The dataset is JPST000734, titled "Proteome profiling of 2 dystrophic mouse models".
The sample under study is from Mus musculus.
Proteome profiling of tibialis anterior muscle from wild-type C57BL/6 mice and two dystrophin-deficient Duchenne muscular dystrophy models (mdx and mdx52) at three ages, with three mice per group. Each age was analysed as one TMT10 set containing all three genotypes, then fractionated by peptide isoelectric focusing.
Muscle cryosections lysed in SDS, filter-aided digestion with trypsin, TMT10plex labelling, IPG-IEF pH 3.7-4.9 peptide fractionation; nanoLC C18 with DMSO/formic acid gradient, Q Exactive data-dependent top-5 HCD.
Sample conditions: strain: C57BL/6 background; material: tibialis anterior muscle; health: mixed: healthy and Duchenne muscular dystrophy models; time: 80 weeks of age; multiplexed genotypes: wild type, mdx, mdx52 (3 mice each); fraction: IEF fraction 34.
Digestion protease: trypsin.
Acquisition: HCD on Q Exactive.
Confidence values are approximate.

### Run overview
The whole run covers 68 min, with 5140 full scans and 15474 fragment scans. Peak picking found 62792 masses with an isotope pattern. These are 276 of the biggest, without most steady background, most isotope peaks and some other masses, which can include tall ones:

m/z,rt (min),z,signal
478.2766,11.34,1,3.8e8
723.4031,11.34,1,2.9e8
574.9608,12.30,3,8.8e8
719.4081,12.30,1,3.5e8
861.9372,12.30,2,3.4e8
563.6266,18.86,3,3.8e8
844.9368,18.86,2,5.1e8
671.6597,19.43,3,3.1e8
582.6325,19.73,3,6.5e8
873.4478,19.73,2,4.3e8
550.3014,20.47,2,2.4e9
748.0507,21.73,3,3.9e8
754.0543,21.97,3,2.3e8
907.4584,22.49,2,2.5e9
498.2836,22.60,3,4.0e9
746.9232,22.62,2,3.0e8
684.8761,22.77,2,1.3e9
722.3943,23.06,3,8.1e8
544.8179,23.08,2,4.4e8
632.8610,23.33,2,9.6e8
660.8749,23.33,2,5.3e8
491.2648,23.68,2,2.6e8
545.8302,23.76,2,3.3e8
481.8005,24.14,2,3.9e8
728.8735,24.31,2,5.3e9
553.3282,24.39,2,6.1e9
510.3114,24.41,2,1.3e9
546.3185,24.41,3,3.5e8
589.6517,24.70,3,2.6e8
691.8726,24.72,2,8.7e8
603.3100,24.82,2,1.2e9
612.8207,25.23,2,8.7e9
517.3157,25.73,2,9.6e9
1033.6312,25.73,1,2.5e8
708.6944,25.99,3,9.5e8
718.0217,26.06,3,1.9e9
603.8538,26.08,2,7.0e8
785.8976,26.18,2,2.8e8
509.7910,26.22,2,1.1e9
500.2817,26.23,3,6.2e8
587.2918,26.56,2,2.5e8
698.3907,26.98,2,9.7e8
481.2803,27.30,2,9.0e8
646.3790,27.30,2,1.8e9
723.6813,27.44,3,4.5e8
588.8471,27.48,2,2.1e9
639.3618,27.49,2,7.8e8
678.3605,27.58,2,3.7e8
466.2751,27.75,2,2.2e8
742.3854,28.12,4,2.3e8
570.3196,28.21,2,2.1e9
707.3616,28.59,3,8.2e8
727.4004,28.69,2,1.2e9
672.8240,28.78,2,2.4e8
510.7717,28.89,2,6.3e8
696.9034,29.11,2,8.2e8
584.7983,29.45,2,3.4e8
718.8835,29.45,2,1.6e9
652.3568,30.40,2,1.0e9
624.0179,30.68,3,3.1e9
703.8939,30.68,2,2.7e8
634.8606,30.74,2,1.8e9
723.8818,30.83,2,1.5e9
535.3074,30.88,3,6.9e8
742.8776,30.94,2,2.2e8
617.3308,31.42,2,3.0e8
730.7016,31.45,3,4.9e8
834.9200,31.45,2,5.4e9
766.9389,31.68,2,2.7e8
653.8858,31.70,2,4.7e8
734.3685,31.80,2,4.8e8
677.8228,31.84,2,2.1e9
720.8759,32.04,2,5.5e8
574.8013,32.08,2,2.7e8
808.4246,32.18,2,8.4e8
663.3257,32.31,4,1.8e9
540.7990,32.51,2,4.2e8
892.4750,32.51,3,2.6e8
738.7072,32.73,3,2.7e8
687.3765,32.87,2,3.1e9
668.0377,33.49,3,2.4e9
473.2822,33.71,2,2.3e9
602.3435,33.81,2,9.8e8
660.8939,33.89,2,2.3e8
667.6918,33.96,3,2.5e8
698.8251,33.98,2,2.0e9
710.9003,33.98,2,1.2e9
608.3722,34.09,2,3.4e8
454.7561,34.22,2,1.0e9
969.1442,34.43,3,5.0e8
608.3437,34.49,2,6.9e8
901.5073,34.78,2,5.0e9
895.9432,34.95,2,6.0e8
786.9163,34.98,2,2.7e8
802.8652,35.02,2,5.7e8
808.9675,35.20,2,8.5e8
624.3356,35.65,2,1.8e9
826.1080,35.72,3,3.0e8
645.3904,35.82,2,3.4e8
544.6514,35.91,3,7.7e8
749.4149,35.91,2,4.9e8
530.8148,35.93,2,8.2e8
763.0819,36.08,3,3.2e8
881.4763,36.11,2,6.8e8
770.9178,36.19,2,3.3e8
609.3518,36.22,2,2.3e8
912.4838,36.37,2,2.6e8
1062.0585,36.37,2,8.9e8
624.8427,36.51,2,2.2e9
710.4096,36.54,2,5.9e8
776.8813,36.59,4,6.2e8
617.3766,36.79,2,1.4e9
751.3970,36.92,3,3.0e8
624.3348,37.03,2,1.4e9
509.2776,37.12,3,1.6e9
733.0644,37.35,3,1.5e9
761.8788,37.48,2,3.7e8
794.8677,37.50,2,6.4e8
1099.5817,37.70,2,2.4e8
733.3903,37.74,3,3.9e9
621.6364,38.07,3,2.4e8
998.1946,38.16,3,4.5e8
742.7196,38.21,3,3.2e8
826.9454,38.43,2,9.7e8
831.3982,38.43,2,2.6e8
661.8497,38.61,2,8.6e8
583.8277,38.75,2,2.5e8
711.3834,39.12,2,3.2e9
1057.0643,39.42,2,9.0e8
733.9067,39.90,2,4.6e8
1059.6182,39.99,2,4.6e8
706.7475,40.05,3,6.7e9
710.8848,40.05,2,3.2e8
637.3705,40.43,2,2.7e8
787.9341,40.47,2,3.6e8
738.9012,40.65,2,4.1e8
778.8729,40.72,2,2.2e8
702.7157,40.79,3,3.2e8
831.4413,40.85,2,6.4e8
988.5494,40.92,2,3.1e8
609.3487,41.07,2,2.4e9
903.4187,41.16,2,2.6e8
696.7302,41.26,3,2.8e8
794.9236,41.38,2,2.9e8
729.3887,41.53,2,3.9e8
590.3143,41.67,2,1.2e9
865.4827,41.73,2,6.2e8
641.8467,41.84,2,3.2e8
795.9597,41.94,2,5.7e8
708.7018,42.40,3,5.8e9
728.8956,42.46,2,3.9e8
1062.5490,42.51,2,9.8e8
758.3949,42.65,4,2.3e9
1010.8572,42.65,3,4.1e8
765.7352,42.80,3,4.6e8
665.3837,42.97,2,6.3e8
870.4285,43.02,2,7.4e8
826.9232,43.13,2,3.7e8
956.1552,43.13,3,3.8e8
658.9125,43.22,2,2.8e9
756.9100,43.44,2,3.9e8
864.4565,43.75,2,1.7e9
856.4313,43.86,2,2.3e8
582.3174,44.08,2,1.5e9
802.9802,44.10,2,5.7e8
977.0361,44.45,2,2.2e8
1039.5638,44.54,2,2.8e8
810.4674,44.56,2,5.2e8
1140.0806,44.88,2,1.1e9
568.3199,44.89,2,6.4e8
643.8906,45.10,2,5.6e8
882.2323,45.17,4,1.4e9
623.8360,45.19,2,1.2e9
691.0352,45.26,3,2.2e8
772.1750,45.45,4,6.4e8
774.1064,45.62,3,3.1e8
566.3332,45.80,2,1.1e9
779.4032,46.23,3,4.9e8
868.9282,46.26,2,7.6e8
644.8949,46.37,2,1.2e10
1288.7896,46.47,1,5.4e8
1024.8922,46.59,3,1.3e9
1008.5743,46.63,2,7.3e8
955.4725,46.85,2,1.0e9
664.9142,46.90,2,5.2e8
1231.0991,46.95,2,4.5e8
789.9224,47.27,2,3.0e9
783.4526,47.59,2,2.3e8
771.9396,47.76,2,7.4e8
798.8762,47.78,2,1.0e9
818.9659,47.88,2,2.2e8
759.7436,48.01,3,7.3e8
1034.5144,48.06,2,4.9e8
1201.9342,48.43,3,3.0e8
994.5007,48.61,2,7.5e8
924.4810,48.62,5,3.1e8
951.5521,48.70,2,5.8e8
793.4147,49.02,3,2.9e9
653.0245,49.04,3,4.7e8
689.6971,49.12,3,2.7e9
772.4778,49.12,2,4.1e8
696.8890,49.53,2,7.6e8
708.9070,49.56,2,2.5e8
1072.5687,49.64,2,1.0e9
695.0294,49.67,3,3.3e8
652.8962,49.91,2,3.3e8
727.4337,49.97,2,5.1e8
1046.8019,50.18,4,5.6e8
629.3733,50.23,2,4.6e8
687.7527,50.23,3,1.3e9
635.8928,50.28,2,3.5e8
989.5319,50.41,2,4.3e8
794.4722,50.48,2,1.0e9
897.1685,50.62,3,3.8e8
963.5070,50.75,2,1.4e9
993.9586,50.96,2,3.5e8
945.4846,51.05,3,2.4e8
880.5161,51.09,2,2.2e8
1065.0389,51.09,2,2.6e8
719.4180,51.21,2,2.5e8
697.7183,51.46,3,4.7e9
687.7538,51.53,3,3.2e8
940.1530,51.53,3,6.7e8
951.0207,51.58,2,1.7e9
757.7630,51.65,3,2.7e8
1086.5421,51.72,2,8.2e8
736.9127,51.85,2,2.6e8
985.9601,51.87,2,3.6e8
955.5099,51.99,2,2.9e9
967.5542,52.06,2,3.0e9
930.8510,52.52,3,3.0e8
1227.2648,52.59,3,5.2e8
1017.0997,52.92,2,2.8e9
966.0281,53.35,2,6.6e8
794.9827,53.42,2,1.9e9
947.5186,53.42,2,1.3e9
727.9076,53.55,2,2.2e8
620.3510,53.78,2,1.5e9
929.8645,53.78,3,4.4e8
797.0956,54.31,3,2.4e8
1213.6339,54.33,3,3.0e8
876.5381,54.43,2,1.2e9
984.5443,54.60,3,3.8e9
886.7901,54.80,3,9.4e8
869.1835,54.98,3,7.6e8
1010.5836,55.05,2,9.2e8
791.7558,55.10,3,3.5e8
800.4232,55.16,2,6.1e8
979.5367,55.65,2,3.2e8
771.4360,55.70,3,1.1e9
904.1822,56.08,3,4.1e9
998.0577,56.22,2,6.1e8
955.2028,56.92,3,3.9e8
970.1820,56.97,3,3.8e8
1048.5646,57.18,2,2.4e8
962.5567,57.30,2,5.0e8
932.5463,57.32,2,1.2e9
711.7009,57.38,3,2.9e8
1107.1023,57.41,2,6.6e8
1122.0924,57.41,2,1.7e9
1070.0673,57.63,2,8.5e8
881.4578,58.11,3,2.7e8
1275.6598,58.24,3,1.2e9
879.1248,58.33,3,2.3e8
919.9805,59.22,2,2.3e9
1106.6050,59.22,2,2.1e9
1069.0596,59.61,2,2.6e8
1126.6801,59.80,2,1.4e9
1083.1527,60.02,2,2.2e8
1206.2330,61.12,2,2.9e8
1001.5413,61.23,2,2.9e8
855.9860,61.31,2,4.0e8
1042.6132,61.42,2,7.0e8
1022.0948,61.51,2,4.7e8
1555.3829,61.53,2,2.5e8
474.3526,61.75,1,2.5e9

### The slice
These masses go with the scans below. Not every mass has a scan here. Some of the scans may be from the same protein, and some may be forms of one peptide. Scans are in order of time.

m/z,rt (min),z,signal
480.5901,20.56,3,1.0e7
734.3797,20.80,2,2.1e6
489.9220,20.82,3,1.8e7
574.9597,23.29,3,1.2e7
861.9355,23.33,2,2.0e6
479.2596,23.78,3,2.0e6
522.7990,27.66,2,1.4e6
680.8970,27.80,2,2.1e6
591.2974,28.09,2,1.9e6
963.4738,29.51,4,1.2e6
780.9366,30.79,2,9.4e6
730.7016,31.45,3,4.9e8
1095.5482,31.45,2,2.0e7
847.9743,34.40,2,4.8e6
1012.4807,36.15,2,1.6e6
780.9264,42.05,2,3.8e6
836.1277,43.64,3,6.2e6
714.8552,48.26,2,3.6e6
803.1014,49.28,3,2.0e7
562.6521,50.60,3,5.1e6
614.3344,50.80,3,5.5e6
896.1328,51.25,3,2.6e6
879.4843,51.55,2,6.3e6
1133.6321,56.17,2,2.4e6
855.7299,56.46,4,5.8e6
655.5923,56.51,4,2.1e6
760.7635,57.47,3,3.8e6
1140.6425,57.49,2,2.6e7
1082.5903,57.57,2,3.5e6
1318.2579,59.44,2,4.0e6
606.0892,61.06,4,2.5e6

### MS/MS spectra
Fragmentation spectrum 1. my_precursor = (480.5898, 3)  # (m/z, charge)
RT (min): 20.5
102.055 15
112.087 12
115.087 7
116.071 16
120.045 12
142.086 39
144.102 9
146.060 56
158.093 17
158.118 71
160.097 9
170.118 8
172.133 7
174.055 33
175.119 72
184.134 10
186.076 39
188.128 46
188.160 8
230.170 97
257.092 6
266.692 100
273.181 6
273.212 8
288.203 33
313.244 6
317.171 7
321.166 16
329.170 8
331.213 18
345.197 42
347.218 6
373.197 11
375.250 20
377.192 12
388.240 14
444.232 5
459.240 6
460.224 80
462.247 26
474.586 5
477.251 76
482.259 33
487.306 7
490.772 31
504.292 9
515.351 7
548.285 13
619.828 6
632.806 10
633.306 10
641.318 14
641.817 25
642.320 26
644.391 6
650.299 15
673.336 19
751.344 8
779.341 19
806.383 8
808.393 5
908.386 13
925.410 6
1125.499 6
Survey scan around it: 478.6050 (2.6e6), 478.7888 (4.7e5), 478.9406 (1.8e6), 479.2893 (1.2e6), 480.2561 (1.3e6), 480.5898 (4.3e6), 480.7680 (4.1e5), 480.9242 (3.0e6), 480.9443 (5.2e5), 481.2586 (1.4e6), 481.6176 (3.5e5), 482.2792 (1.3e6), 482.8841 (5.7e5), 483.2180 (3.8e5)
Peak identities: {"y1 +R": 175.119, "y2²⁺ +K(tmt)": 266.692, "y3²⁺ +E": 331.213, "y5²⁺ +W(kyn)E": 490.772, "y6²⁺ +D": 548.285, "b1 +(tmt)-D": 345.197, "b2 +D": 460.224, "b3 +W(kyn)": 650.299, "b4 +E": 779.341, "b5 +E": 908.386, "y1-NH3": 158.093, "y2-NH3": 515.351, "y3-NH3": 644.391, "y5-NH3²⁺": 482.259, "a4": 751.344, "p-H2O³⁺": 474.586, "imm. E": 102.055, "imm. R-NH3": 112.087, "cleaved tag": 230.170}
Putative peptide: (tmt)-DDW(kyn)EEK(tmt)R - 90%
From: Matrin-3 (Matr3, Q8K310)

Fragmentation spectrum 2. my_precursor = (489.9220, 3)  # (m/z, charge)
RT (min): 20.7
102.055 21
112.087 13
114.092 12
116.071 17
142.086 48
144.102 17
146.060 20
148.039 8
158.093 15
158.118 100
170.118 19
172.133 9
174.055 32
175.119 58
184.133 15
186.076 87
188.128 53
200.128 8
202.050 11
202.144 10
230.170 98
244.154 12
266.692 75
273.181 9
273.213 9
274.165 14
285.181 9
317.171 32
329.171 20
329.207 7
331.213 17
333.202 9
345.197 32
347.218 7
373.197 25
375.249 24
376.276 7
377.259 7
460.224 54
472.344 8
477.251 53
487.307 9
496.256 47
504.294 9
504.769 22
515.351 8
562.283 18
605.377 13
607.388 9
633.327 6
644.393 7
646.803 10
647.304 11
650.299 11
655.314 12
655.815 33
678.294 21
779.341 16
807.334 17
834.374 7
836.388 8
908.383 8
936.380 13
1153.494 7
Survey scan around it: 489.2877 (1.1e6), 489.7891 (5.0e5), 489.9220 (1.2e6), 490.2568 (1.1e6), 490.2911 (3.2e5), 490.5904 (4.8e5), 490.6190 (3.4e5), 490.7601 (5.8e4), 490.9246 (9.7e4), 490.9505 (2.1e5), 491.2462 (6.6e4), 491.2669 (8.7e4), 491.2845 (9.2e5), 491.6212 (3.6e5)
Against scan 1, this peptide measures about 28.00 Da heavier. Recurring here: that scan's b1, b2, y1, y2²⁺ and y3²⁺. Shifted by that mass, divided by the ion's charge: scan 1's b3 to 678.294, b4 to 807.334, b5 to 936.380, y5²⁺ to 504.769, y6²⁺ to 562.283.
Peak identities: {"y1 +R": 175.119, "y2²⁺ +K(tmt)": 266.692, "y3²⁺ +E": 331.213, "y5²⁺ +W(diox)E": 504.769, "y6²⁺ +D": 562.283, "b1 +(tmt)-D": 345.197, "b2 +D": 460.224, "b3 +W(diox)": 678.294, "b4 +E": 807.334, "b5 +E": 936.380, "y1-NH3": 158.093, "y2-NH3": 515.351, "y3-NH3": 644.393, "y5-NH3²⁺": 496.256, "a3": 650.299, "a4": 779.341, "a5": 908.383, "imm. E": 102.055, "imm. R-NH3": 112.087, "cleaved tag": 230.170}
Putative peptide: (tmt)-DDW(diox)EEK(tmt)R - 90%
From: Matrin-3 (Matr3, Q8K310)

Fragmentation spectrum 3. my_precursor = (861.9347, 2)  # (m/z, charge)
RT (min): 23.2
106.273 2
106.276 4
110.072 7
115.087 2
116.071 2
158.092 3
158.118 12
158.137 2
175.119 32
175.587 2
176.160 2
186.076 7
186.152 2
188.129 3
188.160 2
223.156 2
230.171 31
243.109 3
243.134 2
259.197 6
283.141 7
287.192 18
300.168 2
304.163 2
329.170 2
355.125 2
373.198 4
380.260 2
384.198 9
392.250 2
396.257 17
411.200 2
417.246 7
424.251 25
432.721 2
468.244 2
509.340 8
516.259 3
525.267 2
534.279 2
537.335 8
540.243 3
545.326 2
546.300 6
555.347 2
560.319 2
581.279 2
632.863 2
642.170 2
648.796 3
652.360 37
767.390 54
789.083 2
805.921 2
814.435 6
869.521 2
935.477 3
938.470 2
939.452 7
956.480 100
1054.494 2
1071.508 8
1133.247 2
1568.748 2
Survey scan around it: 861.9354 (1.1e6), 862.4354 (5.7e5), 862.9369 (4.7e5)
Peak identities: {"y1 +R": 175.119, "y2 +E": 304.163, "y3 +I": 417.246, "y8": 956.480, "y9 +D": 1071.508, "b1 +(tmt)-G": 287.192, "b2 +H": 424.251, "b3 +L": 537.335, "b4 +D": 652.360, "b5 +D": 767.390, "b6²⁺ +P": 432.721, "b7 +A": 935.477, "b7²⁺": 468.244, "b8²⁺ +N": 525.267, "y1-NH3": 158.092, "y8-H2O": 938.470, "y8-NH3": 939.452, "b8-H2O²⁺": 516.259, "a1": 259.197, "a2": 396.257, "a3": 509.340, "int(NQ)": 243.109, "int(EI)": 243.134, "int(PAN)": 283.141, "int(PANQ)": 411.200, "int(PANQE)": 540.243, "imm. H": 110.072, "cleaved tag": 230.171}
Putative peptide: (tmt)-GHLDDPANQEIER - 99%
From: Aconitate hydratase, mitochondrial (Aco2, Q99KI0)

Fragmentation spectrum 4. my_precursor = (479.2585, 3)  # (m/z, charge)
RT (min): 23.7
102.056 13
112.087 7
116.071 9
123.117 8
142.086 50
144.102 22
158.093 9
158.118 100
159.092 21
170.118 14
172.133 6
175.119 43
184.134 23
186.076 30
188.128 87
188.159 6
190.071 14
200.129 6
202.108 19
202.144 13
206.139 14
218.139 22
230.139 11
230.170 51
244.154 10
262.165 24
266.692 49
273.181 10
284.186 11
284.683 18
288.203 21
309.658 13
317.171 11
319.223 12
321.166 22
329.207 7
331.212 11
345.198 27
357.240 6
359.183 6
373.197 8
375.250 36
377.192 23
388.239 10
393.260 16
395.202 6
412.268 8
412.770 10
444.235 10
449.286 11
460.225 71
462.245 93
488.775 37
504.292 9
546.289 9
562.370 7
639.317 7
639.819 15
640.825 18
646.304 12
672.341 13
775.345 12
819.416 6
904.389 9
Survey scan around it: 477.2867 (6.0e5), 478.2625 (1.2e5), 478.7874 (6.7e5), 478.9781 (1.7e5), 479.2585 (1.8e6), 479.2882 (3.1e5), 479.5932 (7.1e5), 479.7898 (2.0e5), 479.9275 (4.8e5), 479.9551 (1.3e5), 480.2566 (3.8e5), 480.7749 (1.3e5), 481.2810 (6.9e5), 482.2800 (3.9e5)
Relative to scan 1, this peptide measures about 3.99 Da lighter. Shared peaks include scan 1's b1, b2, y1, y2²⁺ and y3²⁺. Moved by the same mass, divided by the ion's charge: that scan's b3 to 646.304, b4 to 775.345, b5 to 904.389, y5²⁺ to 488.775, y6²⁺ to 546.289.
Peak identities: {"y1 +R": 175.119, "y2²⁺ +K(tmt)": 266.692, "y3²⁺ +E": 331.212, "y5²⁺ +WE": 488.775, "y6²⁺ +D": 546.289, "b1 +(tmt)-D": 345.198, "b2 +D": 460.225, "b3 +W": 646.304, "b4 +E": 775.345, "b5 +E": 904.389, "y1-NH3": 158.093, "imm. E": 102.056, "imm. R-NH3": 112.087, "imm. W": 159.092, "cleaved tag": 230.170}
Putative peptide: (tmt)-DDWEEK(tmt)R - 99%
From: Matrin-3 (Matr3, Q8K310)

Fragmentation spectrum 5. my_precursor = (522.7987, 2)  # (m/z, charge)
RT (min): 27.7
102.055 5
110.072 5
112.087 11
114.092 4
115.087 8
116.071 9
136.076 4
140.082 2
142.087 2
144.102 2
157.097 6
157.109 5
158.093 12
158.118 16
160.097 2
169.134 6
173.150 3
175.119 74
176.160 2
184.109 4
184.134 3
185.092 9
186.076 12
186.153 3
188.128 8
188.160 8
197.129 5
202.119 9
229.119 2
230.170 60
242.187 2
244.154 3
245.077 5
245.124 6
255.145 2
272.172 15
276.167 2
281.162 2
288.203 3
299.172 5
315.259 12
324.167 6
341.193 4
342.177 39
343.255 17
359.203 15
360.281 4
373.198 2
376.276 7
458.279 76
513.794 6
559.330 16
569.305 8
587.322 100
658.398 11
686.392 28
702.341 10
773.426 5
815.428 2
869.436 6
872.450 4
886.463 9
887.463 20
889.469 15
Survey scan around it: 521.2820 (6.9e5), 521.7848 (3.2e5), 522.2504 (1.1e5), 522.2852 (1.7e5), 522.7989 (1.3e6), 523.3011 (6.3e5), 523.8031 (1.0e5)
Peak identities: {"y1 +R": 175.119, "y3 +PS": 359.203, "y6 +DEV": 702.341, "b1 +(tmt)-I": 343.255, "b2 +D": 458.279, "b3 +E": 587.322, "b4 +V": 686.392, "y1-H2O": 157.109, "y1-NH3": 158.093, "y2-NH3": 245.124, "y3-H2O": 341.193, "y3-NH3": 342.177, "b3-H2O": 569.305, "a1": 315.259, "a3": 559.330, "a4": 658.398, "p-H2O²⁺": 513.794, "int(PS-CO)": 157.097, "int(VP-CO)": 169.134, "int(PS)": 185.092, "int(VP)": 197.129, "int(EV)": 229.119, "int(DE)": 245.077, "imm. E": 102.055, "imm. R-NH3": 112.087, "cleaved tag": 230.170}
Putative peptide: (tmt)-IDEVPSR - 85%
From: Coiled-coil domain-containing protein 93 (Ccdc93, Q7TQK5)

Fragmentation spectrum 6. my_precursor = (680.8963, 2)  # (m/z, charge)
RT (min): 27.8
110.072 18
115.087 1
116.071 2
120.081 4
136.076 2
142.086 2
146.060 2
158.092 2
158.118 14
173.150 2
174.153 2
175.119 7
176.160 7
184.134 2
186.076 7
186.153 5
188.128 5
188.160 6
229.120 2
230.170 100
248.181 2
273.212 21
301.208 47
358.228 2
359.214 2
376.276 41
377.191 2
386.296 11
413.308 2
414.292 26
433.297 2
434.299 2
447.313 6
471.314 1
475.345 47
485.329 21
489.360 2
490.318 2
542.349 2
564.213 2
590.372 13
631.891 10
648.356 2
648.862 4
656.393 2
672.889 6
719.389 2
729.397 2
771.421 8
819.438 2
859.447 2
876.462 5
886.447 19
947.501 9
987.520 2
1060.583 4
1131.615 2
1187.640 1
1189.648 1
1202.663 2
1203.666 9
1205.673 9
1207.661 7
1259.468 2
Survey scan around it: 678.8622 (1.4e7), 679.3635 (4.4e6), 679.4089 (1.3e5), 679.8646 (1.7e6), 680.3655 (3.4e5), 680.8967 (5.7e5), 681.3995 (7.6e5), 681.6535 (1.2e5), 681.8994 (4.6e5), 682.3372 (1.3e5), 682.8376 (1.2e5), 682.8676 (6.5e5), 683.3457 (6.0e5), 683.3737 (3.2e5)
Peak identities: {"y1 +K(tmt)": 376.276, "y2 +V": 475.345, "y3 +D": 590.372, "y5 +ND": 819.438, "y6 +G": 876.462, "y7 +A": 947.501, "y8 +I": 1060.583, "b1 +(tmt)-A": 301.208, "b2 +I": 414.292, "b3 +A": 485.329, "b4 +G": 542.349, "b5 +N": 656.393, "b6 +D": 771.421, "b7 +D": 886.447, "a1": 273.212, "a2": 386.296, "cleaved tag": 230.170}
Putative peptide: (tmt)-AIAGNDDVK(tmt) - 99%
From: Armadillo repeat-containing protein 6 (Armc6, Q8BNU0)

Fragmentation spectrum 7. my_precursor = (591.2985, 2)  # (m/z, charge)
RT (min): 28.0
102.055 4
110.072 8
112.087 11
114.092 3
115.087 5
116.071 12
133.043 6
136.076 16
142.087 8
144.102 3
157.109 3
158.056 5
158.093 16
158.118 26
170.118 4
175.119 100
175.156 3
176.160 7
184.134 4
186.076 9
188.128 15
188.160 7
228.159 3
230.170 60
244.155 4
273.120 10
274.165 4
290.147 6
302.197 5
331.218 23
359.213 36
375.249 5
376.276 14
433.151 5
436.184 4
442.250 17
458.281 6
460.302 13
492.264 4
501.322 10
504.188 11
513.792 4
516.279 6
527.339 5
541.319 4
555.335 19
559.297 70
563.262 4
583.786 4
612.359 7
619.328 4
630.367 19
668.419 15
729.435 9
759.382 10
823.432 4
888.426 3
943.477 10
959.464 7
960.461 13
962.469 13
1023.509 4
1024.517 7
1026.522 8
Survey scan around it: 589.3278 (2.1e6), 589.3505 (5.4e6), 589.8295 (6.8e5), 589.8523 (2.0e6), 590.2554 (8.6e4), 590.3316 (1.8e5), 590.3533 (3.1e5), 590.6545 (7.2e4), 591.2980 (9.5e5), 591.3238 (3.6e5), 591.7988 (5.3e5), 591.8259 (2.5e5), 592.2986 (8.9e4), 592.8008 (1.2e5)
Peak identities: {"y1 +R": 175.119, "y2 +D": 290.147, "y4 +LC(cam)": 563.262, "b1 +(tmt)-E": 359.213, "b3 +M(ox)I": 619.328, "y1-H2O": 157.109, "y1-NH3": 158.093, "y2-NH3": 273.120, "y3-NH3": 433.151, "y6-CH4SO": 759.382, "b2-CH4SO": 442.250, "b3-CH4SO": 555.335, "b4-CH4SO": 668.419, "b6-CH4SO": 943.477, "a1": 331.218, "p-CH4SO²⁺": 559.297, "imm. E": 102.055, "imm. R-NH3": 112.087, "imm. C(cam)": 133.043, "cleaved tag": 230.170}
Putative peptide: (tmt)-EM(ox)ILC(cam)DR - 98%
From: RB1-inducible coiled-coil protein 1 (Rb1cc1, Q9ESK9)

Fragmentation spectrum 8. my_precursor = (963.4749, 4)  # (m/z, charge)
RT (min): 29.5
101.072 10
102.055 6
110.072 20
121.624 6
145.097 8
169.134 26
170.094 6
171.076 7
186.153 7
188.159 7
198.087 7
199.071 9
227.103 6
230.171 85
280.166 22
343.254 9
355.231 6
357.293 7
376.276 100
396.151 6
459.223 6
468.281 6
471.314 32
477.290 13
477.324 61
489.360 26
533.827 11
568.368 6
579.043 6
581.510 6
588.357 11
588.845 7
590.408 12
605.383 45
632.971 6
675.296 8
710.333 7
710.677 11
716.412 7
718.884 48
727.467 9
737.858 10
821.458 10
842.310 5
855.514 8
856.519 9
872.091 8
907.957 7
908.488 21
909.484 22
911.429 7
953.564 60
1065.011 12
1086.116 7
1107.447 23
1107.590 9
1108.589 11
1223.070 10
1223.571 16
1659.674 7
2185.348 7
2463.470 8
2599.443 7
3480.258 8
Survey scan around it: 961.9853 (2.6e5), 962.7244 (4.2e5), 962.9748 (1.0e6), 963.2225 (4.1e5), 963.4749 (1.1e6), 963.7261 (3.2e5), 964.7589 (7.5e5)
Peak identities: {"y1 +K(tmt)": 376.276, "y2 +T": 477.324, "y3 +Q": 605.383, "y5 +SE": 821.458, "y6 +S": 908.488, "b1 +(tmt)-L": 343.254, "b2 +Q": 471.314, "b3 +P": 568.368, "b6 +STV": 855.514, "b17²⁺": 1065.011, "y3-NH3": 588.357, "y4-H2O": 716.412, "imm. Q": 101.072, "imm. E": 102.055, "imm. H": 110.072, "cleaved tag": 230.171, "b6 M+1": 856.519, "y6 M+1": 909.484}
Putative peptide: (tmt)-LQPSTVHDYRQEEGGSDGEEPVTAQSSEQTK(tmt) via the M+3 peak - 90%
From: Dystonin (Dst, Q91ZU6)

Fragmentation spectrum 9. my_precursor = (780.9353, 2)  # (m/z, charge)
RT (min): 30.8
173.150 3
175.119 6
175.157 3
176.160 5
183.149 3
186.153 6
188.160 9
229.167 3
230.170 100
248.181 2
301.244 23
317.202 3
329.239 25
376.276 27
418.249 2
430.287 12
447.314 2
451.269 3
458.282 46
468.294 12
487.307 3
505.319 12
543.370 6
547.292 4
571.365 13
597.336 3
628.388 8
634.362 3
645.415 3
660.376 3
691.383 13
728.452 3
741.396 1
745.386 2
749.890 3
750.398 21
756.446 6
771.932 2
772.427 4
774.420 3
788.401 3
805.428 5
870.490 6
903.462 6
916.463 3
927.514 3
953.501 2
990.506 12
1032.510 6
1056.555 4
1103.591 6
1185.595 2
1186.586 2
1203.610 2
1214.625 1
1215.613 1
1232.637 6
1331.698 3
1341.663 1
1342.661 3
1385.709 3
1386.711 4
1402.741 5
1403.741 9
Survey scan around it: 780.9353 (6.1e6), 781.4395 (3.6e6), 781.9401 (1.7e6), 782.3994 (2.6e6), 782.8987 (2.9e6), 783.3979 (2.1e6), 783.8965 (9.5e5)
Peak identities: {"y1 +K(tmt)": 376.276, "y2 +E": 505.319, "y3 +E": 634.362, "y4 +G": 691.383, "y5 +N": 805.428, "y7 +GQ": 990.506, "y8 +L": 1103.591, "y9 +E": 1232.637, "b1 +(tmt)-V": 329.239, "b2 +E": 458.282, "b3 +L": 571.365, "b4 +G": 628.388, "b5 +Q": 756.446, "b6 +N": 870.490, "b7 +G": 927.514, "b8 +E": 1056.555, "b9 +E": 1185.595, "y2-H2O": 487.307, "y5-NH3": 788.401, "y6-NH3": 916.463, "y9-H2O": 1214.625, "y9-NH3": 1215.613, "a1": 301.244, "a2": 430.287, "a3": 543.370, "a5": 728.452, "p-H2O²⁺": 771.932, "p-NH3²⁺": 772.427, "cleaved tag": 230.170}
Putative peptide: (tmt)-VELGQNGEEK(tmt) - 99%
From: CapZ-interacting protein (Rcsd1, Q3UZA1)

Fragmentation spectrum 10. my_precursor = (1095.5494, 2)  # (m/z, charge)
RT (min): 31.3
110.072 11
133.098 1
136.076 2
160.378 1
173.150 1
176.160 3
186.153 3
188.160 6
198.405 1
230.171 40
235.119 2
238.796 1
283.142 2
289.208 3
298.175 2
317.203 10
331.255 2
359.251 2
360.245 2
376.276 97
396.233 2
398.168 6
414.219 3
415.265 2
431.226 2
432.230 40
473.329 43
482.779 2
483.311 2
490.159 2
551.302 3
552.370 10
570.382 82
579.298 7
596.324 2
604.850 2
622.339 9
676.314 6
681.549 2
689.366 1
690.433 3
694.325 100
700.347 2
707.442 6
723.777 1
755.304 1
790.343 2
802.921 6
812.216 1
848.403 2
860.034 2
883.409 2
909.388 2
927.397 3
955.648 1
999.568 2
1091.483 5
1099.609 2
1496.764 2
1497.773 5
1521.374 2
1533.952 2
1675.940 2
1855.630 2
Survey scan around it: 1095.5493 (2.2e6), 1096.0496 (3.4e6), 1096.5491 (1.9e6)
Peak identities: {"y1 +K(tmt)": 376.276, "y2 +P": 473.329, "y3 +P": 570.382, "y4 +H": 707.442, "y7 +TYQ": 1099.609, "y11": 1496.764, "b1 +(tmt)-S": 317.203, "b2 +D": 432.230, "b3 +F": 579.298, "b4 +D": 694.325, "b6 +PG": 848.403, "b8 +QD": 1091.483, "y1-NH3": 359.251, "y3-H2O": 552.370, "b2-H2O": 414.219, "b4-H2O": 676.314, "a1": 289.208, "a3": 551.302, "int(HP)": 235.119, "int(PGQ)": 283.142, "int(DPGQ)": 398.168, "imm. H": 110.072, "imm. Y": 136.076, "cleaved tag": 230.171}
Putative peptide: (tmt)-SDFDPGQDTYQHPPK(tmt) - 99%
From: Aconitate hydratase, mitochondrial (Aco2, Q99KI0)

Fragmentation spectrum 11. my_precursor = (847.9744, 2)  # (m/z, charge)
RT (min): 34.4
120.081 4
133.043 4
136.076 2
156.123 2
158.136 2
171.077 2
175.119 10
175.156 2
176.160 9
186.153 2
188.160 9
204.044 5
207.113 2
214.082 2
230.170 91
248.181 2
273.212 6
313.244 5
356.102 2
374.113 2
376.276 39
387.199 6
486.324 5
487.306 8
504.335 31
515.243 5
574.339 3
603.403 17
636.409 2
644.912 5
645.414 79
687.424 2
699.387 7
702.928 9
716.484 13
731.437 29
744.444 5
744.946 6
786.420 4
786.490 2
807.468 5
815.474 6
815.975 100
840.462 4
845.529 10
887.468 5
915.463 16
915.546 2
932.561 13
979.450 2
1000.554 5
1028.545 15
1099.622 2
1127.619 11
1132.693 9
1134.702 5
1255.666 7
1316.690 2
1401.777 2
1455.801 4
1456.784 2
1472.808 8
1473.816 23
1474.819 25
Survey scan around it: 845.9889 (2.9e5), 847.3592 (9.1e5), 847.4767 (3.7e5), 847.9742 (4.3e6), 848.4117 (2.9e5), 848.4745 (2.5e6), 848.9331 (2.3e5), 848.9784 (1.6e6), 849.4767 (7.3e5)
Peak identities: {"y1 +K(tmt)": 376.276, "y2 +Q": 504.335, "y3 +V": 603.403, "y4 +L": 716.484, "y5 +E": 845.529, "y6 +S": 932.561, "y7²⁺ +K(tmt)": 645.414, "y8²⁺ +D": 702.928, "y2-H2O": 486.324, "y2-NH3": 487.306, "y7-H2O²⁺": 636.409, "b4-CH4SO": 699.387, "b5-CH4SO": 786.420, "b6-CH4SO": 915.463, "b7-CH4SO": 1028.545, "b8-CH4SO": 1127.619, "b9-CH4SO": 1255.666, "p-CH4SO²⁺": 815.975, "int(K(tmt)SE)": 574.339, "int(K(tmt)SEL)": 687.424, "cleaved tag": 230.170}
Putative peptide: (ac)-TM(ox)DK(tmt)SELVQK(tmt) - 99%
From: 14-3-3 protein beta/alpha (Ywhab, Q9CQV8)

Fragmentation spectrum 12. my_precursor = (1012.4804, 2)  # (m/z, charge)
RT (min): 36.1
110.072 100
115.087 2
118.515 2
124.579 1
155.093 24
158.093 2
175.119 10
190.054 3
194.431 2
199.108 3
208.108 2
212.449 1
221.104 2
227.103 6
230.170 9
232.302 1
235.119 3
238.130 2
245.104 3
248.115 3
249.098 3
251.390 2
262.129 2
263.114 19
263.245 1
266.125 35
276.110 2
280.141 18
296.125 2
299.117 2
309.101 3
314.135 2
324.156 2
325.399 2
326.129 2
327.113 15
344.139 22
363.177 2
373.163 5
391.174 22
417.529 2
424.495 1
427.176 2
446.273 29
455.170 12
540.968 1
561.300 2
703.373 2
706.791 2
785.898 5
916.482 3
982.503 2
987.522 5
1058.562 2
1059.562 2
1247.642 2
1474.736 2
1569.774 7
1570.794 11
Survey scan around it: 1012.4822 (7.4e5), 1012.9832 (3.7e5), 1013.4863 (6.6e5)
Peak identities: {"y1 +R": 175.119, "y4 +ISA": 446.273, "y5 +D": 561.300, "y7 +AA": 703.373, "y10 +AAA": 916.482, "y11 +A": 987.522, "y12 +A": 1058.562, "b1 +(ac)-M(ox)": 190.054, "b2 +H": 327.113, "b3 +Q": 455.170, "y1-NH3": 158.093, "b2-CH4SO": 263.114, "b2-H2O": 309.101, "b3-CH4SO": 391.174, "a2": 299.117, "a3": 427.176, "int(PE-CO)": 199.108, "int(PE)": 227.103, "int(HQ-CO)": 238.130, "int(HQ)": 266.125, "int(PES-H2O)": 296.125, "int(PES)": 314.135, "int(PPE)": 324.156, "int(HQP)": 363.177, "imm. H": 110.072, "y12 M+1": 1059.562}
Putative peptide: (ac)-M(ox)HQPPESTAAAAAAADISAR - 99%
From: TSC22 domain family protein 1 (Tsc22d1, P62500)

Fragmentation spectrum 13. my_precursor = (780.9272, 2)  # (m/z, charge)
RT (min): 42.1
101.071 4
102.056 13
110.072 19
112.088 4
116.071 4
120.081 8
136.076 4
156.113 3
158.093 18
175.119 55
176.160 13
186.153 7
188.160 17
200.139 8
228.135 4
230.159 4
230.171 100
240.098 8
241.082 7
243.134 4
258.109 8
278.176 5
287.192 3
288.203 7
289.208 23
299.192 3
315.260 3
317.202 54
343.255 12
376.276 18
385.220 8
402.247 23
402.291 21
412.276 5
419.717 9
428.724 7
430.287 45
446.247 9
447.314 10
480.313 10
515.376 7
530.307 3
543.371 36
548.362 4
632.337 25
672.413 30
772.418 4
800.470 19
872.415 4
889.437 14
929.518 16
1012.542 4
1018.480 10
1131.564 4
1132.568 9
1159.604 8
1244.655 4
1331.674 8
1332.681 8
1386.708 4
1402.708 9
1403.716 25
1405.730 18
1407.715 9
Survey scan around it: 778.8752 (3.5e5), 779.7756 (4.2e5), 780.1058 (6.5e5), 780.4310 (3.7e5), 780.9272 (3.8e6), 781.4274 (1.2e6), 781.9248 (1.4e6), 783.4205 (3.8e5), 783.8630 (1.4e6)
Peak identities: {"y1 +R": 175.119, "y2 +L": 288.203, "y3 +N": 402.247, "y5 +TE": 632.337, "y7 +QE": 889.437, "y8 +E": 1018.480, "y9 +L": 1131.564, "y10 +L": 1244.655, "b1 +(tmt)-S": 317.202, "b2 +L": 430.287, "b3 +L": 543.371, "b4 +E": 672.413, "b5 +Q": 800.470, "b6 +E": 929.518, "b8 +TE": 1159.604, "y1-NH3": 158.093, "y3-NH3": 385.220, "y7-NH3": 872.415, "b2-H2O": 412.276, "a1": 289.208, "a2": 402.291, "a3": 515.376, "p-NH3²⁺": 772.418, "int(NL-CO)": 200.139, "int(NL)": 228.135, "int(EQ-H2O)": 240.098, "int(LE)": 243.134, "int(EQ)": 258.109, "imm. Q": 101.071, "imm. E": 102.056, "imm. R-NH3": 112.088, "cleaved tag": 230.171}
Putative peptide: (tmt)-SLLEQETENLR - 99%
From: RB1-inducible coiled-coil protein 1 (Rb1cc1, Q9ESK9)

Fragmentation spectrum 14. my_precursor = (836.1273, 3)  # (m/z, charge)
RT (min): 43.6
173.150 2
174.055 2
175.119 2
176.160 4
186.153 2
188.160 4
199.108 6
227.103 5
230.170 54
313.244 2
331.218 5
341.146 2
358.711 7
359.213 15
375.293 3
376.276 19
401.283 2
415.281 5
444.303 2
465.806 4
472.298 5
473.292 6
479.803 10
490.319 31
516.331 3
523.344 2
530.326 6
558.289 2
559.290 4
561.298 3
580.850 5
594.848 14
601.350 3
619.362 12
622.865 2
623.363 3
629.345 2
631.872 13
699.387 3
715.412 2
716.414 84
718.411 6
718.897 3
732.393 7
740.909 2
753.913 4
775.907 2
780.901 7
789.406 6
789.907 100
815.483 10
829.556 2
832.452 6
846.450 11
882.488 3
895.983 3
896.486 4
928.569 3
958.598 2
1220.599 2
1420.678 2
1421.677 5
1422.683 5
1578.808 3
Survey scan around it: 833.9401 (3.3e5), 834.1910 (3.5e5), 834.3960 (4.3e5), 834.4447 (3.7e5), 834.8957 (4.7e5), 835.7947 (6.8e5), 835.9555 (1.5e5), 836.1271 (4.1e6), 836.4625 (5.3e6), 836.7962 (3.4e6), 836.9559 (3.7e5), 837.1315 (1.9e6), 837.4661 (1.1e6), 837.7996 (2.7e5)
Peak identities: {"y1 +K(tmt)": 376.276, "y2 +N": 490.319, "y3 +E": 619.362, "y4 +P": 716.414, "y4²⁺": 358.711, "y5 +V": 815.483, "y6 +I": 928.569, "b1 +(tmt)-E": 359.213, "b2 +L": 472.298, "b3 +K(tmt)": 829.556, "b3²⁺": 415.281, "b4 +E": 958.598, "b4²⁺": 479.803, "b5²⁺ +T": 530.326, "b6²⁺ +E": 594.848, "b7²⁺ +G": 623.363, "b8²⁺ +W(diox)": 732.393, "b9 +D": 1578.808, "b9²⁺": 789.907, "b10²⁺ +I": 846.450, "b11²⁺ +V": 895.983, "y2-NH3": 473.292, "y3-H2O": 601.350, "y4-NH3": 699.387, "b9-H2O²⁺": 780.901, "a1": 331.218, "a2": 444.303, "int(PE-CO)": 199.108, "int(PE)": 227.103, "int(PEN)": 341.146, "cleaved tag": 230.170, "b11²⁺ M+1": 896.486}
Putative peptide: (tmt)-ELK(tmt)ETEGW(diox)DIVPENK(tmt) - 90%
From: Aspartyl aminopeptidase (Dnpep, Q9Z2W0)

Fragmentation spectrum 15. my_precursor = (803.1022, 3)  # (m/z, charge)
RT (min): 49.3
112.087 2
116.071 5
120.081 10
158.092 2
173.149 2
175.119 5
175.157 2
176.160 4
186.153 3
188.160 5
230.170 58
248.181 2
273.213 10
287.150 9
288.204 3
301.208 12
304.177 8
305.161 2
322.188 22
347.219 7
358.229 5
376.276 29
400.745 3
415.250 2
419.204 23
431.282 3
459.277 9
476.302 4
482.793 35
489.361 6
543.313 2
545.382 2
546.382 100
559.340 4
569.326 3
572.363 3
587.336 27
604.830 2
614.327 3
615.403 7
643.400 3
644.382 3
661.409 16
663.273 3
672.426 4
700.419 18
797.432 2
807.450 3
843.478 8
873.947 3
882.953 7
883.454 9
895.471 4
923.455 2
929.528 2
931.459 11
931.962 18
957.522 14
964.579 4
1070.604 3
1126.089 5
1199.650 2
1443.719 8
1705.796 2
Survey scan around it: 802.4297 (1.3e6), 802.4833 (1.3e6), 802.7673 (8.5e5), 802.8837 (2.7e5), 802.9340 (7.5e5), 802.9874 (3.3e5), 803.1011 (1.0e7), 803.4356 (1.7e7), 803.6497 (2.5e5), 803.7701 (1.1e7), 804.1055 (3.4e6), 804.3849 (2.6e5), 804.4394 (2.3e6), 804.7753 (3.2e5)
Peak identities: no ion series assigned
Putative peptide: no peptide assigned

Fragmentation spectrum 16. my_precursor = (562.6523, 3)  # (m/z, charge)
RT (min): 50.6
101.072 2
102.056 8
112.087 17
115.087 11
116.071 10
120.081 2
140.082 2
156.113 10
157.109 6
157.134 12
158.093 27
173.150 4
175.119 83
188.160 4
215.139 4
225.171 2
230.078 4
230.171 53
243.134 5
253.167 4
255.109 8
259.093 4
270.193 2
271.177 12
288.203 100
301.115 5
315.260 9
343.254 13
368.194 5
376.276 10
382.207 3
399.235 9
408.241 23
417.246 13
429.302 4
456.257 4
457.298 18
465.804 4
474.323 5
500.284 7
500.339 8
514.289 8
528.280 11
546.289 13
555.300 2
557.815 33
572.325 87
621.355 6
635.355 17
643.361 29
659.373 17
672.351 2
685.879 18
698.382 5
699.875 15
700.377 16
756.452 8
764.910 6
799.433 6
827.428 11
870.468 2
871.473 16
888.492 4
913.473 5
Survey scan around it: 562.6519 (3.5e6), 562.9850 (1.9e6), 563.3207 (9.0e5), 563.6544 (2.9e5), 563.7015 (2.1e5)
Peak identities: {"y1 +R": 175.119, "y2 +L": 288.203, "y3 +E": 417.246, "y4 +E": 546.289, "y5 +L": 659.373, "y6²⁺ +R": 408.241, "y9²⁺ +ALD": 557.815, "y11²⁺ +ND": 672.351, "b1 +(tmt)-L": 343.254, "b2 +N": 457.298, "b3 +D": 572.325, "b4 +A": 643.361, "b5 +L": 756.452, "b6 +D": 871.473, "b7²⁺ +R": 514.289, "b9²⁺ +LE": 635.355, "b10²⁺ +E": 699.875, "y1-H2O": 157.109, "y1-NH3": 158.093, "y2-H2O": 270.193, "y2-NH3": 271.177, "y3-H2O": 399.235, "y4-H2O": 528.280, "y7-NH3": 913.473, "b3-NH3": 555.300, "a1": 315.260, "a2": 429.302, "int(LE-CO)": 215.139, "int(ND)": 230.078, "int(LE)": 243.134, "int(EE)": 259.093, "int(NDA)": 301.115, "int(ALDR)": 456.257, "imm. E": 102.056, "imm. R-NH3": 112.087, "cleaved tag": 230.171, "b10²⁺ M+1": 700.377}
Putative peptide: (tmt)-LNDALDRLEELR - 99%
From: Dystonin (Dst, Q91ZU6)

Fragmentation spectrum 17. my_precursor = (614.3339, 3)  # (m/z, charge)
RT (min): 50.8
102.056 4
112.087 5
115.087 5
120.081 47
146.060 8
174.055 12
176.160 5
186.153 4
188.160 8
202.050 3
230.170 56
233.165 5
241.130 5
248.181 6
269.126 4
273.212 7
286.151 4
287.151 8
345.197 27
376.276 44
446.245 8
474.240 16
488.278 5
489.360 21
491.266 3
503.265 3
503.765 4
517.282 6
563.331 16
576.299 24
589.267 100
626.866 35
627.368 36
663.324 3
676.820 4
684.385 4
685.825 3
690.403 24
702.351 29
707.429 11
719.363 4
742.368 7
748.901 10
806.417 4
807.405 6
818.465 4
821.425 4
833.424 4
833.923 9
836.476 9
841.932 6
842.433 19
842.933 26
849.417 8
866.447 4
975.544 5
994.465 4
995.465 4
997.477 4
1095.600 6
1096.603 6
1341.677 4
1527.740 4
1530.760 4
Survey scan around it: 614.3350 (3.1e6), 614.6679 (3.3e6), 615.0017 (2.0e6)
Peak identities: {"y1 +K(tmt)": 376.276, "y2 +L": 489.360, "y3 +W(diox)": 707.429, "y4 +E": 836.476, "y7²⁺ +LFR": 626.866, "y8²⁺ +D": 684.385, "y9²⁺ +E": 748.901, "b1 +(tmt)-D": 345.197, "b2 +E": 474.240, "b3 +D": 589.267, "b4 +L": 702.351, "b5 +F": 849.417, "b6²⁺ +R": 503.265, "b8²⁺ +EW(diox)": 676.820, "y3-NH3": 690.403, "y4-H2O": 818.465, "y5-NH3": 975.544, "y5-NH3²⁺": 488.278, "a2": 446.245, "a5": 821.425, "int(RE)": 286.151, "imm. E": 102.056, "imm. R-NH3": 112.087, "imm. F": 120.081, "cleaved tag": 230.170, "y7²⁺ M+1": 627.368}
Putative peptide: (tmt)-DEDLFREW(diox)LK(tmt) - 90%
From: Barrier-to-autointegration factor (Banf1, O54962)

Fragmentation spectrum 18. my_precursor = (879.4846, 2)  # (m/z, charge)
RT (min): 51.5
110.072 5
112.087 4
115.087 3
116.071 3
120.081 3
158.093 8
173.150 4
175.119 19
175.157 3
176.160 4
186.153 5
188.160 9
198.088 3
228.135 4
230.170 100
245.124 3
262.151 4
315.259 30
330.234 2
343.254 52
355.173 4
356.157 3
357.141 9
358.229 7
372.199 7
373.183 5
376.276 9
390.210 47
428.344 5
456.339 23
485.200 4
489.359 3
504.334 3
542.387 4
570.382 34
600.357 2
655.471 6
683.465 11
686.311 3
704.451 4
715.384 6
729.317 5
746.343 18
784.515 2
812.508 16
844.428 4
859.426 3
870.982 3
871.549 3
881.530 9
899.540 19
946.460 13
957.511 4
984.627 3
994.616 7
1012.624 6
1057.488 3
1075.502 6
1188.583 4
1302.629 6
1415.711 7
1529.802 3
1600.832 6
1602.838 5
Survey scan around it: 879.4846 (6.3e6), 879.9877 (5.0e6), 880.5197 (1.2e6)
Peak identities: {"y1 +R": 175.119, "y2 +S": 262.151, "y3 +Q": 390.210, "y7": 746.343, "y8 +L": 859.426, "y9 +S": 946.460, "y10 +E": 1075.502, "y11 +L": 1188.583, "y12 +N": 1302.629, "y13 +L": 1415.711, "b1 +(tmt)-L": 343.254, "b2 +L": 456.339, "b3 +N": 570.382, "b4 +L": 683.465, "b5 +E": 812.508, "b6 +S": 899.540, "b7 +L": 1012.624, "y1-NH3": 158.093, "y2-NH3": 245.124, "y3-H2O": 372.199, "y3-NH3": 373.183, "y7-NH3": 729.317, "y10-H2O": 1057.488, "b6-H2O": 881.530, "b7-H2O": 994.616, "a1": 315.259, "a2": 428.344, "a3": 542.387, "a4": 655.471, "a5": 784.515, "a6": 871.549, "a7": 984.627, "int(LN)": 228.135, "int(PSGD)": 357.141, "int(PSGDQ)": 485.200, "imm. R-NH3": 112.087, "cleaved tag": 230.170}
Putative peptide: (tmt)-LLNLESLPSGDQSR - 99%
From: ATP-dependent RNA helicase SUPV3L1, mitochondrial (Supv3l1, Q80YD1)

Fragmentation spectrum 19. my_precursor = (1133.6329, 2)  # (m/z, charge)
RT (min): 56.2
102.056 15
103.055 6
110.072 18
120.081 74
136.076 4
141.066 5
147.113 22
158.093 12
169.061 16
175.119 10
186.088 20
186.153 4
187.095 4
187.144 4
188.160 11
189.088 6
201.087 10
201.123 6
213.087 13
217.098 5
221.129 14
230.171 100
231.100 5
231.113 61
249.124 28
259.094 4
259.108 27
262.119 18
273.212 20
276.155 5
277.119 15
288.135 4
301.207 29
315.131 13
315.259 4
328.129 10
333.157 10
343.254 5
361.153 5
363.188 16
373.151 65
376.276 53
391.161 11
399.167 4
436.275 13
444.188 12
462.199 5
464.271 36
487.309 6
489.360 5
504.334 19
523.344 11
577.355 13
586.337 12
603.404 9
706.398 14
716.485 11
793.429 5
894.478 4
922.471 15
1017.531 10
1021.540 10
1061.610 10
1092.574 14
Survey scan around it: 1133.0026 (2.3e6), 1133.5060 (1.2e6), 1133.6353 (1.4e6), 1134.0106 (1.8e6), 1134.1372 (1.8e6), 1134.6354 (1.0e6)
Peak identities: {"y1 +K(tmt)": 376.276, "y2 +Q": 504.334, "y3 +V": 603.404, "y4 +L": 716.485, "y7 +SEE": 1061.610, "b1 +(tmt)-A": 301.207, "b2 +Y": 464.271, "b3 +L": 577.355, "b4 +E": 706.398, "b5 +S": 793.429, "b6 +E": 922.471, "b7 +V": 1021.540, "b8 +A": 1092.574, "y2-NH3": 487.309, "a1": 273.212, "a2": 436.275, "a6": 894.478, "imm. E": 102.056, "imm. Y": 136.076, "cleaved tag": 230.171}
Putative peptide: (tmt)-AYLESEVAISEELVQK(tmt) - 99%
From: Reticulon-4 (Rtn4, Q99P72)

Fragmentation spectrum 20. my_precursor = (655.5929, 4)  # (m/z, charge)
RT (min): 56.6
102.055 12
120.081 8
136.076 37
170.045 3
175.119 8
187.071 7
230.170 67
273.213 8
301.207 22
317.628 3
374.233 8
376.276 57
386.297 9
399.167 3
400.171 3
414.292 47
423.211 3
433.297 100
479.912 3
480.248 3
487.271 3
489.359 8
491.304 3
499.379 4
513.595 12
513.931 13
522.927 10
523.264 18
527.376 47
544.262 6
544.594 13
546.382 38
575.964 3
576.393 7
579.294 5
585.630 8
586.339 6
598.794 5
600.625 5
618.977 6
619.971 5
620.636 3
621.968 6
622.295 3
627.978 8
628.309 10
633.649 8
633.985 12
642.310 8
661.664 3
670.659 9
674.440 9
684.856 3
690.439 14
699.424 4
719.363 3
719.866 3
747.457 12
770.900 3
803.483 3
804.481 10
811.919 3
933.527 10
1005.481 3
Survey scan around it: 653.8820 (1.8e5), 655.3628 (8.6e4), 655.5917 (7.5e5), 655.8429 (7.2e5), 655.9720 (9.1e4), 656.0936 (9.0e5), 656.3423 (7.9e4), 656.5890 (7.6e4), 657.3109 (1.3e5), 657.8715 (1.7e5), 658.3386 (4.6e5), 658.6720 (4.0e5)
Peak identities: {"y1 +K(tmt)": 376.276, "y2 +G": 433.297, "y3 +L": 546.382, "y4 +Q": 674.440, "y5 +E": 803.483, "b1 +(tmt)-A": 301.207, "b2 +L": 414.292, "b3 +I": 527.376, "b4 +Y": 690.439, "b5 +G": 747.457, "b6 +G": 804.481, "b7 +E": 933.527, "a1": 273.213, "a2": 386.297, "a3": 499.379, "int(GE)": 187.071, "imm. E": 102.055, "imm. Y": 136.076, "cleaved tag": 230.170}
Putative peptide: (tmt)-ALIYGGEM(ox)AAAVAEVSEQLGK(tmt) plus a calcium ion in place of two protons (+37.947 Da), site not determined - 90%
From: Long-chain fatty acid transport protein 1 (Slc27a1, Q60714)

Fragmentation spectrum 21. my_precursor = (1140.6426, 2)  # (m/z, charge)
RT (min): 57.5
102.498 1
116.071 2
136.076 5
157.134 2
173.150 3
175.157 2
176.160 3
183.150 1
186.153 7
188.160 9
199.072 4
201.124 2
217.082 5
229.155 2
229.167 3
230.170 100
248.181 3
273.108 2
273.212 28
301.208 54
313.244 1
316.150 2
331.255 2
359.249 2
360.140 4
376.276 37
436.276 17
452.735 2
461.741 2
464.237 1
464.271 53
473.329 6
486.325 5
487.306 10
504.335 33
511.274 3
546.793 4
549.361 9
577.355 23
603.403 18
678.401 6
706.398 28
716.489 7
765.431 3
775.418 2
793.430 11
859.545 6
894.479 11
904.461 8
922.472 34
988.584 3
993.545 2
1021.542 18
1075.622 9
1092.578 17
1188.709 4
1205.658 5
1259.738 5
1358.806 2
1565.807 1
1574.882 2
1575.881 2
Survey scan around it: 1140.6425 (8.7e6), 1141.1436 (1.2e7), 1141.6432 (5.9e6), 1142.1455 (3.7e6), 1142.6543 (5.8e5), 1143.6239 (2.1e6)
Relative to scan 19, the neutral mass is about 14.02 Da heavier. Shared peaks include scan 19's b5, b6, b7, b8, y1, y2, y3 and y4. Moved by the same mass: that scan's y7 to 1075.622.
Peak identities: {"y1 +K(tmt)": 376.276, "y2 +Q": 504.335, "y3 +V": 603.403, "y4 +L": 716.489, "y5 +E(me)": 859.545, "y6 +E": 988.584, "y7 +S": 1075.622, "y8 +I": 1188.709, "y9 +A": 1259.738, "y10 +V": 1358.806, "y12 +SE": 1574.882, "b1 +(tmt)-A": 301.208, "b2 +Y": 464.271, "b3 +L": 577.355, "b4 +E": 706.398, "b5 +S": 793.430, "b6 +E": 922.472, "b7 +V": 1021.542, "b8 +A": 1092.578, "b9 +I": 1205.658, "y1-NH3": 359.249, "y2-H2O": 486.325, "y2-NH3": 487.306, "b5-H2O": 775.418, "b6-H2O": 904.461, "a1": 273.212, "a2": 436.276, "a3": 549.361, "a4": 678.401, "a5": 765.431, "a6": 894.479, "a7": 993.545, "int(ES-H2O)": 199.072, "int(IS)": 201.124, "int(ES)": 217.082, "int(EE(me))": 273.108, "int(SEV)": 316.150, "int(SEE(me))": 360.140, "imm. Y": 136.076, "cleaved tag": 230.170, "y12 M+1": 1575.881}
Putative peptide: (tmt)-AYLESEVAISEE(me)LVQK(tmt) - 85%
From: Reticulon-4 (Rtn4, Q99P72)

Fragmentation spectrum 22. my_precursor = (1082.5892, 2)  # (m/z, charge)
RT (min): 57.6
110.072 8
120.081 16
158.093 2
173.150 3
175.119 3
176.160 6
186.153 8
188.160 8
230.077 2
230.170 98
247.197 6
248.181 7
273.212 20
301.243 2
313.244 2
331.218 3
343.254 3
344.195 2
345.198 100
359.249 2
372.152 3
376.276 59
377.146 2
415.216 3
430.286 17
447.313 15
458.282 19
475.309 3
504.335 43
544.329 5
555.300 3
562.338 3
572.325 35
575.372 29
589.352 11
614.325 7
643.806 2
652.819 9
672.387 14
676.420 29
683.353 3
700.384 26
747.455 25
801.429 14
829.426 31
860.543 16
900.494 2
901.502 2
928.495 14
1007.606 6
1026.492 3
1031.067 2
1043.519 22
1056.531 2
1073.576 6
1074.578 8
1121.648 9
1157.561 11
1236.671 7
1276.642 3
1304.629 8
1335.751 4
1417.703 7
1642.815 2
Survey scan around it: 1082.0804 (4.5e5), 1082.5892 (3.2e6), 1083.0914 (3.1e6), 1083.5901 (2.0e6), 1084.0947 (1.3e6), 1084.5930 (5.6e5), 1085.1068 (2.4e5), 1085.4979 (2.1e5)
Peak identities: {"y1 +K(tmt)": 376.276, "y2 +A": 447.313, "y3 +G": 504.335, "y4 +A": 575.372, "y5 +T": 676.420, "y6 +A": 747.455, "y7 +L": 860.543, "y8 +F": 1007.606, "y9 +N": 1121.648, "y10 +D": 1236.671, "y11 +V": 1335.751, "b1 +(tmt)-D": 345.198, "b2 +I": 458.282, "b3 +N": 572.325, "b4 +Q": 700.384, "b5 +E": 829.426, "b6 +V": 928.495, "b7 +D": 1043.519, "b8 +N": 1157.561, "b9 +F": 1304.629, "b10 +L": 1417.703, "y1-NH3": 359.249, "b3-NH3": 555.300, "b4-NH3": 683.353, "b7-NH3": 1026.492, "b13-H2O": 1642.815, "a2": 430.286, "a3": 544.329, "a4": 672.387, "a5": 801.429, "a6": 900.494, "a9": 1276.642, "p-H2O²⁺": 1073.576, "int(DN)": 230.077, "int(NQE)": 372.152, "int(DNF)": 377.146, "imm. F": 120.081, "cleaved tag": 230.170, "a6 M+1": 901.502}
Putative peptide: (tmt)-DINQEVDNFLATAGAK(tmt) - 75%

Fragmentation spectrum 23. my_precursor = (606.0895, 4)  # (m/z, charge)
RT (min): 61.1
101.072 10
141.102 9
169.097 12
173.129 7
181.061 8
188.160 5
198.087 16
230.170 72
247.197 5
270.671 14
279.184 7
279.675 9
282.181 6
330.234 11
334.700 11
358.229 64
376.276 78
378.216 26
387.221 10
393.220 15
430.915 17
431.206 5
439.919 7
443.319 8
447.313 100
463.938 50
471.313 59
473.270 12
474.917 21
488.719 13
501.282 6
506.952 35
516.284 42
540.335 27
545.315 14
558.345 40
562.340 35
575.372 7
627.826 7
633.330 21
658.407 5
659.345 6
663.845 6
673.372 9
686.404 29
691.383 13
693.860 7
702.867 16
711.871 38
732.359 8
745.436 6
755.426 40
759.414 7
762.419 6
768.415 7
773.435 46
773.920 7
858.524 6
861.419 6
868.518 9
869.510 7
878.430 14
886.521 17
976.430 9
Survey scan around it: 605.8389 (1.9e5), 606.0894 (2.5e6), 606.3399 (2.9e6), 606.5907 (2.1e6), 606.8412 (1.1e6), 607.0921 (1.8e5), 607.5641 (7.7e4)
Peak identities: {"y1 +K(tmt)": 376.276, "y2 +A": 447.313, "y3 +D": 562.340, "y4 +E": 691.383, "y5 +A": 762.419, "y9²⁺": 627.826, "y11²⁺ +PA": 711.871, "y12²⁺ +L": 768.415, "b1 +(tmt)-Q": 358.229, "b2 +L": 471.313, "b3 +S": 558.345, "b4 +Q": 686.404, "b5 +S": 773.435, "b6 +L": 886.521, "y3-NH3": 545.315, "y4-H2O": 673.372, "y11-H2O²⁺": 702.867, "y12-H2O²⁺": 759.414, "b3-H2O": 540.335, "b5-H2O": 755.426, "a1": 330.234, "a2": 443.319, "a4": 658.407, "a5": 745.436, "a6": 858.524, "int(PA-CO)": 141.102, "int(PA)": 169.097, "int(LPA)": 282.181, "imm. Q": 101.072, "cleaved tag": 230.170}
Putative peptide: (tmt)-QLSQSLLPAIVELAEDAK(tmt) and a calcium ion in place of two protons (+37.947 Da), position not fixed by the fragments - 90%
From: Serine/threonine-protein phosphatase 2A 65 kDa regulatory subunit A alpha isoform (Ppp2r1a, Q76MZ3) (or a close relative)

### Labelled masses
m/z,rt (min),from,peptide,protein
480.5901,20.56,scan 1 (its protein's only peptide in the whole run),(tmt)-DDW(kyn)EEK(tmt)R,Matr3 (rests on one peptide)
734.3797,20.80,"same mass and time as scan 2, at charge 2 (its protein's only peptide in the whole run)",(tmt)-DDW(diox)EEK(tmt)R,Matr3 (rests on one peptide)
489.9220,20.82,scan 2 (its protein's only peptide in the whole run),(tmt)-DDW(diox)EEK(tmt)R,Matr3 (rests on one peptide)
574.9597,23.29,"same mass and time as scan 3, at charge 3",(tmt)-GHLDDPANQEIER,Aco2
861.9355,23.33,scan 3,(tmt)-GHLDDPANQEIER,Aco2
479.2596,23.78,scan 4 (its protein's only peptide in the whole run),(tmt)-DDWEEK(tmt)R,Matr3 (rests on one peptide)
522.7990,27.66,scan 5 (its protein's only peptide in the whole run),(tmt)-IDEVPSR,Ccdc93 (rests on one peptide)
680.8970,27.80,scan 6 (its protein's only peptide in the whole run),(tmt)-AIAGNDDVK(tmt),Armc6 (rests on one peptide)
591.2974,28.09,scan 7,(tmt)-EM(ox)ILC(cam)DR,Rb1cc1
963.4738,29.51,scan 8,(tmt)-LQPSTVHDYRQEEGGSDGEEPVTAQSSEQTK(tmt) via the M+3 peak,Dst
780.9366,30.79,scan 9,(tmt)-VELGQNGEEK(tmt),Rcsd1
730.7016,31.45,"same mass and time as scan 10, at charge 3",(tmt)-SDFDPGQDTYQHPPK(tmt),Aco2
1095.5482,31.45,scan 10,(tmt)-SDFDPGQDTYQHPPK(tmt),Aco2
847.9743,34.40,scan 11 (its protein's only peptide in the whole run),(ac)-TM(ox)DK(tmt)SELVQK(tmt),Ywhab (rests on one peptide)
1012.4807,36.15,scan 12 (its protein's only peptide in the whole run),(ac)-M(ox)HQPPESTAAAAAAADISAR,Tsc22d1 (rests on one peptide)
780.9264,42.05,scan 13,(tmt)-SLLEQETENLR,Rb1cc1
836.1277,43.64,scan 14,(tmt)-ELK(tmt)ETEGW(diox)DIVPENK(tmt),Dnpep
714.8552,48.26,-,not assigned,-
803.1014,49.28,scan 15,not assigned,-
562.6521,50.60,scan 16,(tmt)-LNDALDRLEELR,Dst
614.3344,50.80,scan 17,(tmt)-DEDLFREW(diox)LK(tmt),Banf1
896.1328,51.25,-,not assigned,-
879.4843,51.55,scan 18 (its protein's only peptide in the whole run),(tmt)-LLNLESLPSGDQSR,Supv3l1 (rests on one peptide)
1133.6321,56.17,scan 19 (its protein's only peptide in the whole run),(tmt)-AYLESEVAISEELVQK(tmt),Rtn4 (rests on one peptide)
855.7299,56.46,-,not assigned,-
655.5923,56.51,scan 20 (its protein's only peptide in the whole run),(tmt)-ALIYGGEM(ox)AAAVAEVSEQLGK(tmt) with a calcium ion in place of two protons (+37.947 Da) (unlocalised),Slc27a1 (rests on one peptide)
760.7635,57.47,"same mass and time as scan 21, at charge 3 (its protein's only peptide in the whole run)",(tmt)-AYLESEVAISEE(me)LVQK(tmt),Rtn4 (rests on one peptide)
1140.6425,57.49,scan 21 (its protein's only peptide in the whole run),(tmt)-AYLESEVAISEE(me)LVQK(tmt),Rtn4 (rests on one peptide)
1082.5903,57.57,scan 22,(tmt)-DINQEVDNFLATAGAK(tmt) (uncertain),-
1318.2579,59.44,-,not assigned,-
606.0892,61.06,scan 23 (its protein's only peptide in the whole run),"(tmt)-QLSQSLLPAIVELAEDAK(tmt) plus a calcium ion in place of two protons (+37.947 Da), site not determined",Ppp2r1a (or a close relative) (rests on one peptide)

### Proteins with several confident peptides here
- Scans 3 and 10: 2 peptides of Aconitate hydratase, mitochondrial (Aco2, Q99KI0). These scans cover residues 72-84 and 535-549 of its 780 residues.
- Scans 7 and 13: 2 peptides of RB1-inducible coiled-coil protein 1 (Rb1cc1, Q9ESK9). These scans cover residues 77-83 and 1087-1097 of its 1588 residues.
- Scans 8 and 16: 2 peptides of Dystonin (Dst, Q91ZU6). These scans cover residues 1955-1985 and 6988-6999 of its 7393 residues.